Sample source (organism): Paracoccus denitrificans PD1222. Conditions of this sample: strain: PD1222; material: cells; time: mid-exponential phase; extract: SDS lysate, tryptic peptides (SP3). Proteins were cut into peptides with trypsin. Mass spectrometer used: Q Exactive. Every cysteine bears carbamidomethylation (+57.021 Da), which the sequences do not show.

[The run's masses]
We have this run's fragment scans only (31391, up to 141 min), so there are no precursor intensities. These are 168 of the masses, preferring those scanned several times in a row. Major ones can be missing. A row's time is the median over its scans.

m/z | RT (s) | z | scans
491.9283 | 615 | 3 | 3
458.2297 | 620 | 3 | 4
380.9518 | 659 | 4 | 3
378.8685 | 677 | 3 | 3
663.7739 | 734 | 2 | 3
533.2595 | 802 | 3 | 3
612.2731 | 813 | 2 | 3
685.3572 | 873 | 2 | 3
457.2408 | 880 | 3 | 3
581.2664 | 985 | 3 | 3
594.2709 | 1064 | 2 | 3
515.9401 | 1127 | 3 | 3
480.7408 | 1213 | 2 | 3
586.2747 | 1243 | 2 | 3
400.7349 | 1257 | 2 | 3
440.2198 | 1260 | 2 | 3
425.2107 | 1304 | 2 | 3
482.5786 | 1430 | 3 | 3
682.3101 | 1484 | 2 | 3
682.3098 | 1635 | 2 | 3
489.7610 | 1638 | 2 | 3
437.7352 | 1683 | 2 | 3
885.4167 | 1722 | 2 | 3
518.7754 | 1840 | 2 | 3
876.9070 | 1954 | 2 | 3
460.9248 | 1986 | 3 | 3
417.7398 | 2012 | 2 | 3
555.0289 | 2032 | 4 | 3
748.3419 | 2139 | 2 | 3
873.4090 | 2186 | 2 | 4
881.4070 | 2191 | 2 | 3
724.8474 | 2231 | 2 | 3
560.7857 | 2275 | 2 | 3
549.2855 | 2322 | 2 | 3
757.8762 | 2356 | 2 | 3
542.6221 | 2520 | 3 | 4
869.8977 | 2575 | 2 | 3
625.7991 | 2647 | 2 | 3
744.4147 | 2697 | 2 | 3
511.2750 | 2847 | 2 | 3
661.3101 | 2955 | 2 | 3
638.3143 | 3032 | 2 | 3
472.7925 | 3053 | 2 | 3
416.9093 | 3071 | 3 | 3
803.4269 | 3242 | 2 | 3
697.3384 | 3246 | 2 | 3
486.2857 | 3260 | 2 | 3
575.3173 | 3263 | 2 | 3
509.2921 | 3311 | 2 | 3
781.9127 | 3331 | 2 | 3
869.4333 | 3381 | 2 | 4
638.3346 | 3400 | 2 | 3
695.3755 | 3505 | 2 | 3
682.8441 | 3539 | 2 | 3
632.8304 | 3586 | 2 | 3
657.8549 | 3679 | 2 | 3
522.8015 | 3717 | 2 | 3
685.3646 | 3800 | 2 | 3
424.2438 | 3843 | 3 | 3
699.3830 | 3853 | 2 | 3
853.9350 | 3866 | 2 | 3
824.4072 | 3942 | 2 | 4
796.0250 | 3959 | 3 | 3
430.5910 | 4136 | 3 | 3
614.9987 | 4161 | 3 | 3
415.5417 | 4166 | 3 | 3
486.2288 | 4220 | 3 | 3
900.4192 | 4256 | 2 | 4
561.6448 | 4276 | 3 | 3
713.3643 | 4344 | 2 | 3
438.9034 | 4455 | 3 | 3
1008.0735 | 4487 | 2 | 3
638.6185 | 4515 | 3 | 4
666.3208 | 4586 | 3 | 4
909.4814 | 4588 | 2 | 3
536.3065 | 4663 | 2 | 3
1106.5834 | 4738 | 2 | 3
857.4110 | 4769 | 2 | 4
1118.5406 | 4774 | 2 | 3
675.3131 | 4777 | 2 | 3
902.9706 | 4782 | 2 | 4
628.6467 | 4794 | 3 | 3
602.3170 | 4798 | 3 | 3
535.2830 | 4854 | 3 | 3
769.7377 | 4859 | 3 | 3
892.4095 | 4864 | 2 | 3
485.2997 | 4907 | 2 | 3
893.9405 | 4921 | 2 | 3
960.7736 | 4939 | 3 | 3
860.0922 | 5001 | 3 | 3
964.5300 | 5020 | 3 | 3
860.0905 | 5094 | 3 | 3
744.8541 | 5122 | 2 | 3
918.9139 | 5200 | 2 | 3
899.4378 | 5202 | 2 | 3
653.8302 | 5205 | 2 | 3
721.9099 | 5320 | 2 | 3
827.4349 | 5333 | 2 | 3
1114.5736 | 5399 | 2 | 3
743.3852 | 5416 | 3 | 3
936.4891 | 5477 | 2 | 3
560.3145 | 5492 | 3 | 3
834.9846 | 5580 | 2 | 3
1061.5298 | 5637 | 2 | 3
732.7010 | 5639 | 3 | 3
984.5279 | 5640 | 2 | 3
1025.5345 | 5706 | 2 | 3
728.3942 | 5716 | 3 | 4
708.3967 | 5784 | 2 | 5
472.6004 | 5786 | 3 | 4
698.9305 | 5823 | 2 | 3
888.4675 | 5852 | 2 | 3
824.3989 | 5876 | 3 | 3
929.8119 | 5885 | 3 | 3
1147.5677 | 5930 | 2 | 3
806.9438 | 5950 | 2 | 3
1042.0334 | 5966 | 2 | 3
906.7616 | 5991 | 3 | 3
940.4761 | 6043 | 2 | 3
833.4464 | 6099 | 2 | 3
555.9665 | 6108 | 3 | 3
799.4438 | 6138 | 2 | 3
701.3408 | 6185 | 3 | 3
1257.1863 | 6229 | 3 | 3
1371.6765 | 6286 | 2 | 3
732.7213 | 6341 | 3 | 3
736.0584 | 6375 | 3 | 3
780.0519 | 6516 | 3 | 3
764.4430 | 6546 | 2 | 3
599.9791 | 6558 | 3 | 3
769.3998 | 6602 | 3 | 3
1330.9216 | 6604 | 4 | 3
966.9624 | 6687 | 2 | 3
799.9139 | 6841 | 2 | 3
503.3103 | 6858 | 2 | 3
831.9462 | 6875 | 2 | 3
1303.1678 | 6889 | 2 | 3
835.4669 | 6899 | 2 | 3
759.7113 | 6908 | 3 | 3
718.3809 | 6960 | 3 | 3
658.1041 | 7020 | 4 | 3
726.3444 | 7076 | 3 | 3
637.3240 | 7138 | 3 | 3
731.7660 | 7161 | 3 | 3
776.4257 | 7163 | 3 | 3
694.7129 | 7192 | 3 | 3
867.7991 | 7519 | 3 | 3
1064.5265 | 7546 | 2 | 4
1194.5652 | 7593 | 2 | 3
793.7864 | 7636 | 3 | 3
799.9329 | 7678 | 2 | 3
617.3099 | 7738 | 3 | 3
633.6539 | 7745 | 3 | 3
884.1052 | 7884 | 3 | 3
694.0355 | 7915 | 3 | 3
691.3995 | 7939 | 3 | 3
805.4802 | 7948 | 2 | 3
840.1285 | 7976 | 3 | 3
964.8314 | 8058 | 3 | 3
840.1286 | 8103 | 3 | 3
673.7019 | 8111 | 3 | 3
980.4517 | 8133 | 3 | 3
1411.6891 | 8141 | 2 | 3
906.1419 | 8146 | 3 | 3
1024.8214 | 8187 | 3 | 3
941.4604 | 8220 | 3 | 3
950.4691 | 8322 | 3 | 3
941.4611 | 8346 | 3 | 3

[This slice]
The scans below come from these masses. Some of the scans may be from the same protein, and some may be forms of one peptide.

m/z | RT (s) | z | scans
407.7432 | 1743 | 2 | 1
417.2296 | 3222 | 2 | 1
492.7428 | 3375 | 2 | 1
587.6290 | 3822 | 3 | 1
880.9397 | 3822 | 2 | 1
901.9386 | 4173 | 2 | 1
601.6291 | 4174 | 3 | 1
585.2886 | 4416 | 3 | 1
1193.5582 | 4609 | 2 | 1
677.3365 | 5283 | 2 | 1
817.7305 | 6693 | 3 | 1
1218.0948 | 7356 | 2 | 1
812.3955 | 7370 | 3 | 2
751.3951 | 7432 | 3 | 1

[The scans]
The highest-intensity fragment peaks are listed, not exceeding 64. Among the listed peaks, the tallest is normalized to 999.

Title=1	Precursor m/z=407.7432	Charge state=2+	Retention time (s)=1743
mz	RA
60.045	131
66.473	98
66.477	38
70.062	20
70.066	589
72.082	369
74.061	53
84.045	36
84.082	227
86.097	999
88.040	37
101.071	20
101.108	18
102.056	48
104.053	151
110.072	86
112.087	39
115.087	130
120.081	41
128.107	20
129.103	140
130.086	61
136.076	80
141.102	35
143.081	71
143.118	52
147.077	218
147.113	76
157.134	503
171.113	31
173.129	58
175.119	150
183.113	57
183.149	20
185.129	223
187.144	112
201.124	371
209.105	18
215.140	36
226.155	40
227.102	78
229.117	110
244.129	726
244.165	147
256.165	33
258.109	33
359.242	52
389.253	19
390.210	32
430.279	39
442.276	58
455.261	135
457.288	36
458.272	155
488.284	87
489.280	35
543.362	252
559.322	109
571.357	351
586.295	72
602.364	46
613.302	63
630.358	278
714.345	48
Assignment: ALAAEIAR
Certainty: 90%
Assignments:
84.045: imm(E-H2O)
86.097: imm(L/I)
102.056: imm(E)
112.087: imm(R-NH3)
157.134: a2
175.119: y1
185.129: b2
256.165: b3
359.242: y3
488.284: y4
559.322: y5
630.358: y6

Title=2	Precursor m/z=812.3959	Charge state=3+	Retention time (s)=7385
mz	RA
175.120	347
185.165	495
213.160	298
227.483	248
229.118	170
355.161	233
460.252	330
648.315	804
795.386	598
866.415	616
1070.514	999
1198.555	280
Assignment: VLAAGGIDPEQWQGFAFGMGIDR
Certainty: 90%
Assignments:
175.120: y1
185.165: a2
213.160: b2
229.118: internal ID
355.161: internal PEQ
460.252: y4
648.315: y6
795.386: y7
866.415: y8
1070.514: y10
1198.555: y11

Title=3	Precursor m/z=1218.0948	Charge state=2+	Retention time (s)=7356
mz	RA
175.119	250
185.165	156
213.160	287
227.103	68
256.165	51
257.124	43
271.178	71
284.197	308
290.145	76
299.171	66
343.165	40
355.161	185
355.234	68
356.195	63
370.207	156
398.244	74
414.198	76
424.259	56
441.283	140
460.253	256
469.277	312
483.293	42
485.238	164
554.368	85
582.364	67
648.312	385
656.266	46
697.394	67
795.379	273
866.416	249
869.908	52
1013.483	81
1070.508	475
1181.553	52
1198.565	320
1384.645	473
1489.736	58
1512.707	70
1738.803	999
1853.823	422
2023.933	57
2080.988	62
The same neutral mass as scan 2, at another charge and at about the same time. Recurring here: scan 2's b2, y1, y4, y6, y7, y8, y10 and y11.
Assignment: VLAAGGIDPEQWQGFAFGMGIDR
Certainty: 99%
Assignments:
175.119: y1
185.165: a2
213.160: b2
227.103: internal PE
256.165: internal LAA
257.124: internal AAGG
284.197: b3
290.145: y2
299.171: internal AGGI
355.161: internal PEQ
355.234: b4
441.283: a6
460.253: y4
469.277: b6
554.368: a7
582.364: b7
648.312: y6
697.394: b8
795.379: y7
866.416: y8
869.908: y15 2+
1013.483: y9
1070.508: y10
1181.553: y11-NH3
1198.565: y11
1384.645: y12
1512.707: y13
1738.803: y15
1853.823: y16
2023.933: y18

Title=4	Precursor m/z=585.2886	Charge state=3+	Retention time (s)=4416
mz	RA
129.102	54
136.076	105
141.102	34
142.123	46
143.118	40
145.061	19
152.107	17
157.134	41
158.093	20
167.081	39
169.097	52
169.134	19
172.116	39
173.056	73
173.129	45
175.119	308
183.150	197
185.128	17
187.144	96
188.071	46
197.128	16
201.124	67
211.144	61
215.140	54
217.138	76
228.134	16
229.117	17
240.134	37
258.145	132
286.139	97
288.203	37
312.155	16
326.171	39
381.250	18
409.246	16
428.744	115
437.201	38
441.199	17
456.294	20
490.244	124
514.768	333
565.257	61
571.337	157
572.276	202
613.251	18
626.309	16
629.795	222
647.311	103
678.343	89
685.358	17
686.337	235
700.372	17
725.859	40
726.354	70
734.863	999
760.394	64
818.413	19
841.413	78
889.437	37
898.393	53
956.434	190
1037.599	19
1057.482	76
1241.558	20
Assignment: DGIPLDDGDREPWLR
Certainty: 99%
Assignments:
145.061: a2
158.093: y1-NH3
173.056: b2
175.119: y1
183.150: internal IP-CO
201.124: internal LD-CO
211.144: internal IP
229.117: internal LD
258.145: a3
286.139: b3
288.203: y2
326.171: internal PLD
381.250: internal GIPL
428.744: y6 2+
441.199: internal PLDD
490.244: y12 3+
514.768: y8 2+
571.337: y4
572.276: y9 2+
613.251: internal PLDDGD
629.795: y10 2+
686.337: y11 2+
700.372: y5
725.859: y12-H2O 2+
726.354: y12-NH3 2+
734.863: y12 2+
1241.558: y10-NH3
Probable second peptide in the scan: LTDYLQMMR, 2+, precursor 585.79. Ions: b2 215.140, y3 437.201, y4 565.257, y5 678.343, y6 841.413, y7 956.434, y8 1057.482

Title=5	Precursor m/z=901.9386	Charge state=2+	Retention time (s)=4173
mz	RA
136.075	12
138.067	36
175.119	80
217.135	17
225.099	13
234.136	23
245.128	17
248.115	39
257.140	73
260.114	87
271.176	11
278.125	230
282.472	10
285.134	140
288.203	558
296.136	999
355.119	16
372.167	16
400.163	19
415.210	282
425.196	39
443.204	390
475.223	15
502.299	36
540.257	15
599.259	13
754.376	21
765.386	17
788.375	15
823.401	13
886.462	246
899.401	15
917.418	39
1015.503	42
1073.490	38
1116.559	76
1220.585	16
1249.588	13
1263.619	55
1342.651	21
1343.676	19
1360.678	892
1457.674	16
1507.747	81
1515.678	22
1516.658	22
Assignment: ASHFPFTEPSAEVDIR
Certainty: 99%
Assignments:
175.119: y1
217.135: internal FP-CO
225.099: internal SH
245.128: internal FP
257.140: internal HF-CO
271.176: y2-NH3
278.125: b3-H2O
285.134: internal HF
288.203: y2
296.136: b3
372.167: internal SHF
415.210: a4
425.196: b4-H2O
443.204: b4
475.223: internal PFTE
502.299: y4
540.257: b5
754.376: y13 2+
788.375: b7
886.462: y8
899.401: b8-H2O
917.418: b8
1015.503: y9
1116.559: y10
1263.619: y11
1360.678: y12
1507.747: y13
1515.678: b14

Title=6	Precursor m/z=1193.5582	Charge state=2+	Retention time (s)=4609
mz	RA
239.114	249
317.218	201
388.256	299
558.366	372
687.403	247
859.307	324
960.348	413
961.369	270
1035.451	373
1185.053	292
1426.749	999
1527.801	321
Assignment: MDMDQTHTPMFHQVEGLALGK
Certainty: 90%
Assignments:
239.114: internal TH
317.218: y3
388.256: y4
558.366: y6
687.403: y7
859.307: b7
960.348: b8
1035.451: b18 2+
1185.053: parent-NH3 2+
1426.749: y13
1527.801: y14

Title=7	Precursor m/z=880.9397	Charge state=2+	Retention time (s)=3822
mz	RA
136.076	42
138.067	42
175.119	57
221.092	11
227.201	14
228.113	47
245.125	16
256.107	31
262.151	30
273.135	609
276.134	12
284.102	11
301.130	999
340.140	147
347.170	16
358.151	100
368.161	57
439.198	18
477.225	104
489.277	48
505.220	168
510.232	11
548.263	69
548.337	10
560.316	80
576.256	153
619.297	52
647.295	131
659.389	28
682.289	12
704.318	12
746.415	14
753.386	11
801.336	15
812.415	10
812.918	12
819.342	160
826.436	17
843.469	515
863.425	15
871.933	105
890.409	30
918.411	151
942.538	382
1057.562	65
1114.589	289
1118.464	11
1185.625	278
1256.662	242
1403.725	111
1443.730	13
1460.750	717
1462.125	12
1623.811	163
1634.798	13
Assignment: HYGFAAGDVPSVAGGLSR
Certainty: 99%
Assignments:
136.076: imm(Y)
175.119: y1
221.092: internal YG
245.125: y2-NH3
262.151: y2
273.135: a2
276.134: internal GFA
301.130: b2
340.140: b3-H2O
347.170: internal GFAA
358.151: b3
368.161: internal YGF
439.198: internal YGFA
477.225: a4
489.277: y5
505.220: b4
548.263: a5
560.316: y6
576.256: b5
619.297: a6
647.295: b6
659.389: y7
704.318: b7
746.415: y8
801.336: b8-H2O
812.415: y17 2+
812.918: y17 2+ 13C
819.342: b8
826.436: y9-NH3
843.469: y9
871.933: parent-H2O 2+
918.411: b9
942.538: y10
1057.562: y11
1114.589: y12
1185.625: y13
1256.662: y14
1403.725: y15
1443.730: y16-NH3
1460.750: y16
1623.811: y17

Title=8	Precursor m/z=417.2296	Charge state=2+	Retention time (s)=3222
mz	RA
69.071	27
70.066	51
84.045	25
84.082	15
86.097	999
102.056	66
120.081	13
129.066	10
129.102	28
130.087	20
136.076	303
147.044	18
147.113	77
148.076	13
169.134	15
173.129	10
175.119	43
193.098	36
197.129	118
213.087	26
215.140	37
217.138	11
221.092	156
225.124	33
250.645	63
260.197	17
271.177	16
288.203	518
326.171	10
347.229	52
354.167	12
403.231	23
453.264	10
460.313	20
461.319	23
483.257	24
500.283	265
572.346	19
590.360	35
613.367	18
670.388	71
Assignment: YGIPDLR
Certainty: 99%
Assignments:
70.066: imm(P)
86.097: imm(L/I)
136.076: imm(Y)
175.119: y1
193.098: a2
213.087: internal PD
221.092: b2
250.645: y4 2+
271.177: y2-NH3
288.203: y2
326.171: internal IPD
403.231: y3
483.257: y4-NH3
500.283: y4
613.367: y5
670.388: y6

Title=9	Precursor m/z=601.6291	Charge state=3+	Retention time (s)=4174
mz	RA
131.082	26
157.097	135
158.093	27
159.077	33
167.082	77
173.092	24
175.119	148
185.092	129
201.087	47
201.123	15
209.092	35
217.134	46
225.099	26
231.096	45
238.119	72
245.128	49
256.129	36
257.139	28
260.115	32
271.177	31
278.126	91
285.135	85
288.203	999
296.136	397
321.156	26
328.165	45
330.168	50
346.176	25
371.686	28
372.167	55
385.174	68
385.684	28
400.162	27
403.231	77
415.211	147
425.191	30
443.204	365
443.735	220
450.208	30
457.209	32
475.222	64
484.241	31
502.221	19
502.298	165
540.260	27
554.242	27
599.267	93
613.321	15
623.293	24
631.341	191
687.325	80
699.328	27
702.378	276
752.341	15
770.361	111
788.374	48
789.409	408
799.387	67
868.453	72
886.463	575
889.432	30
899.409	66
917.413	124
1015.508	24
Same neutral mass as scan 5, at another charge and at about the same time. The peaks in common include that scan's b5, b7, b8, y1, y2, y4, y8 and y9.
Assignment: ASHFPFTEPSAEVDIR
Certainty: 99%
Assignments:
131.082: a2
157.097: internal PS-CO
158.093: y1-NH3
159.077: b2
167.082: internal PS-H2O
173.092: internal AE-CO
175.119: y1
185.092: internal PS
201.087: internal AE
217.134: internal FP-CO
225.099: internal SH
231.096: internal TE
238.119: internal PSA-H2O
245.128: internal FP
256.129: internal PSA
257.139: internal HF-CO
271.177: y2-NH3
278.126: b3-H2O
285.135: internal HF
288.203: y2
296.136: b3
328.165: internal PFT-H2O
346.176: internal PFT
372.167: internal SHF
385.174: internal EPSA
385.684: b7-H2O 2+
403.231: y3
415.211: a4
425.191: b4-H2O
443.204: b4
443.735: y8 2+
450.208: b8-H2O 2+
475.222: internal PFTE
484.241: internal PSAEV
502.298: y4
540.260: b5
599.267: internal PSAEVD
631.341: y5
687.325: b6
702.378: y6
770.361: b7-H2O
788.374: b7
789.409: y7
868.453: y8-H2O
886.463: y8
899.409: b8-H2O
917.413: b8
1015.508: y9

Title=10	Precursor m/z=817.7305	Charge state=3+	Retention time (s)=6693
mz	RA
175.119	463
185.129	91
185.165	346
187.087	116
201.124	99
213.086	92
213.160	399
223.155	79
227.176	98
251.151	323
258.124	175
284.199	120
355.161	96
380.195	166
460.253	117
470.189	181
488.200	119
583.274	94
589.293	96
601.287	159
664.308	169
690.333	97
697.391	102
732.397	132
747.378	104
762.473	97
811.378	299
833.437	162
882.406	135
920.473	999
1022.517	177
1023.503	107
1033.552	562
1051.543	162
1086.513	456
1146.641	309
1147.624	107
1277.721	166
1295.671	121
Compared with scan 3, this peptide measures about 15.99 Da heavier. Shared peaks include that scan's b2, b3, b8, y1 and y4. Shifted by that mass: scan 3's y6 to 664.308, y7 to 811.378, y10 to 1086.513.
Assignment: VLAAGGIDPEQWQGFAFGM[+15.9949]GIDR
Certainty: 90%
Assignments:
175.119: y1
185.165: a2
213.160: b2
284.199: b3
355.161: internal PEQ
460.253: y4
470.189: internal DPEQ
664.308: y6
697.391: b8
747.378: y7-CH4SO
811.378: y7
1051.543: b11
1086.513: y10

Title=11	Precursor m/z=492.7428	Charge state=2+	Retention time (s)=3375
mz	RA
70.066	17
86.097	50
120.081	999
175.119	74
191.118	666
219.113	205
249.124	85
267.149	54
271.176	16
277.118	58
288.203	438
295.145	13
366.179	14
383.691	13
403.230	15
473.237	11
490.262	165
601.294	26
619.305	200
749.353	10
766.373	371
Assignment: AFFESDLR
Certainty: 99%
Assignments:
86.097: imm(L/I)
120.081: imm(F)
175.119: y1
191.118: a2
219.113: b2
249.124: internal FE-CO
267.149: internal FF-CO
271.176: y2-NH3
277.118: internal FE
288.203: y2
295.145: internal FF
366.179: b3
383.691: y6 2+
403.230: y3
473.237: y4-NH3
490.262: y4
601.294: y5-H2O
619.305: y5
749.353: y6-NH3
766.373: y6

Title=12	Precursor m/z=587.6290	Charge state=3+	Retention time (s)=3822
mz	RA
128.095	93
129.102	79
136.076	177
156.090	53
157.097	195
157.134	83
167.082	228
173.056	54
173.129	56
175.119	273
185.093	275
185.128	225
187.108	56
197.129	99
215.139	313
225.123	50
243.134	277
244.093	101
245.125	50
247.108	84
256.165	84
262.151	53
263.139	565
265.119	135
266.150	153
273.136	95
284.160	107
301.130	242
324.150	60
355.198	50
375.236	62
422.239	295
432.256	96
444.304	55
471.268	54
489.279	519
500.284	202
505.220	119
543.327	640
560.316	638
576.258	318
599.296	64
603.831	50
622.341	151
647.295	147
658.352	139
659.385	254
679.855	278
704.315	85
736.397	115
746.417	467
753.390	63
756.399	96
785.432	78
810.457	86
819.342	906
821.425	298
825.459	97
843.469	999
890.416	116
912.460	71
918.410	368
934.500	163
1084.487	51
Same neutral mass as scan 7, at another charge and at about the same time. Recurring here: scan 7's b9, y1, y2, y5, y6, y7, y8 and y9.
Assignment: HYGFAAGDVPSVAGGLSR
Certainty: 99%
Assignments:
136.076: imm(Y)
157.097: internal PS-CO
167.082: internal PS-H2O
173.056: internal GD
175.119: y1
185.093: internal PS
187.108: internal SV
197.129: internal VP
244.093: internal AGD
245.125: y2-NH3
262.151: y2
266.150: internal VPS-H2O
273.136: a2
284.160: internal VPS
301.130: b2
324.150: b6 2+
355.198: internal PSVA
375.236: y3
422.239: y9 2+
432.256: y4
471.268: y5-H2O
489.279: y5
505.220: b4
560.316: y6
576.258: b5
647.295: b6
659.385: y7
704.315: b7
746.417: y8
819.342: b8
825.459: y9-H2O
843.469: y9
890.416: a9
918.410: b9
1084.487: b11-H2O

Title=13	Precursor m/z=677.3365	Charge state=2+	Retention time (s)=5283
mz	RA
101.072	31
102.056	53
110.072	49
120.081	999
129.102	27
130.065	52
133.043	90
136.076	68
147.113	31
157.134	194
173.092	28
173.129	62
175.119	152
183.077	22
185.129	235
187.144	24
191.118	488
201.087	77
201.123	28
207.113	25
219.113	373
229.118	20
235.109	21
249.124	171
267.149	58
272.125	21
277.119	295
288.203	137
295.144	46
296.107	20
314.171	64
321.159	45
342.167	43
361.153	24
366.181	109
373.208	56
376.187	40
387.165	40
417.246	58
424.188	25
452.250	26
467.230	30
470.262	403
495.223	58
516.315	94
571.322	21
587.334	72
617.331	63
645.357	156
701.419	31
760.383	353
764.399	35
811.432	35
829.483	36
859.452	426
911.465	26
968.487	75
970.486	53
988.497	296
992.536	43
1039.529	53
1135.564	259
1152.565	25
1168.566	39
Assignment: AFFEVDEVELR
Certainty: 99%
Assignments:
102.056: imm(E)
120.081: imm(F)
175.119: y1
191.118: a2
201.123: internal EV-CO
219.113: b2
229.118: internal EV
249.124: internal FE-CO
267.149: internal FF-CO
277.119: internal FE
288.203: y2
295.144: internal FF
366.181: b3
376.187: internal FEV
417.246: y3
424.188: internal FFE
467.230: a4
495.223: b4
516.315: y4
645.357: y5
760.383: y6
859.452: y7
970.486: y8-H2O
988.497: y8
1135.564: y9
Probable second peptide in the scan: LAEAGFFFPPEK, 2+, precursor 676.85. Ions: y1 147.113, b2 185.129, b3 314.171, y3 373.208, y4 470.262, y5 617.331, y6 764.399, y7 911.465, y8 968.487, y9 1039.529, y10 1168.566

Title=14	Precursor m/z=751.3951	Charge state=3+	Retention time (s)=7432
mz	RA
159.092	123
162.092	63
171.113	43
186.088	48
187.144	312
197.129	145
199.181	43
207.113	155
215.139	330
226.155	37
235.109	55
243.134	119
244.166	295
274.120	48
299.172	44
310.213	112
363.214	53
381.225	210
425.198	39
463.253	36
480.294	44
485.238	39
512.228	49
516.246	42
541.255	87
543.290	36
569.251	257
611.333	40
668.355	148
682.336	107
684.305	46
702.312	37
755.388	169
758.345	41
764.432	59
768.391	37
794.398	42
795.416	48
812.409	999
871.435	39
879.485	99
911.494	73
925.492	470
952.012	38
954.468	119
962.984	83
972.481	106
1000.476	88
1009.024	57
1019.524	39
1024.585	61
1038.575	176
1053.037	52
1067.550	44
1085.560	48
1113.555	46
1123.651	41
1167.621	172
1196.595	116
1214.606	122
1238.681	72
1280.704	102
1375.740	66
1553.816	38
Assignment: LTIGQGESWLEILGSGMVHPK
Certainty: 99%
Assignments:
159.092: imm(W)
171.113: internal IG
186.088: internal GQ
187.144: a2
197.129: b2-H2O
215.139: b2
226.155: y2-H2O
243.134: internal LE
244.166: y2
274.120: internal SW
299.172: internal IGQ
310.213: b3-H2O
363.214: y3-H2O
381.225: y3
425.198: internal GMVH
463.253: y9 2+
480.294: y4
516.246: internal ESWL
611.333: y5
668.355: y6
682.336: b7-NH3
755.388: y7
768.391: b8-H2O
794.398: y8-H2O
812.409: y8
925.492: y9
954.468: b9-H2O
962.984: y18 2+
972.481: b9
1019.524: y19 2+
1038.575: y10
1067.550: b10-H2O
1085.560: b10
1167.621: y11
1196.595: b11-H2O
1214.606: b11
1280.704: y12
1553.816: y14

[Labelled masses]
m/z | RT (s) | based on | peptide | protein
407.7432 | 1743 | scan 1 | ALAAEIAR | Gluconokinase (A1B672)
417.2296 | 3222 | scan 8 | YGIPDLR | pheS
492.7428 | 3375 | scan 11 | AFFESDLR | pheS
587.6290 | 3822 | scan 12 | HYGFAAGDVPSVAGGLSR | pheS
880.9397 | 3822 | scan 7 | HYGFAAGDVPSVAGGLSR | pheS
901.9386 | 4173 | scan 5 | ASHFPFTEPSAEVDIR | pheS
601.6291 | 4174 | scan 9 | ASHFPFTEPSAEVDIR | pheS
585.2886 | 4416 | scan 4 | DGIPLDDGDREPWLR | Gluconokinase (A1B672)
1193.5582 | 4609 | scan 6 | MDMDQTHTPMFHQVEGLALGK | pheS
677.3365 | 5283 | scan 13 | AFFEVDEVELR | pheS
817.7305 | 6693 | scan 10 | VLAAGGIDPEQWQGFAFGM[+15.9949]GIDR | pheS
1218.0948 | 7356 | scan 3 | VLAAGGIDPEQWQGFAFGMGIDR | pheS
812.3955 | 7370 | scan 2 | VLAAGGIDPEQWQGFAFGMGIDR | pheS
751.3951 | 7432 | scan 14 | LTIGQGESWLEILGSGMVHPK | pheS

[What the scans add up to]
- Scans 1 and 4: 2 peptides of Gluconokinase (Pden_2932, A1B672). These scans cover residues 46-68 of its 167 residues.
- Scans 2, 3, 5, 6, 7, 8, 9, 10, 11, 12, 13 and 14: 8 peptides of Phenylalanine--tRNA ligase alpha subunit (pheS, A1B4B8). These scans cover residues 203-223, 240-250, 253-268, 276-319, 325-339 and 343-360 of its 360 residues.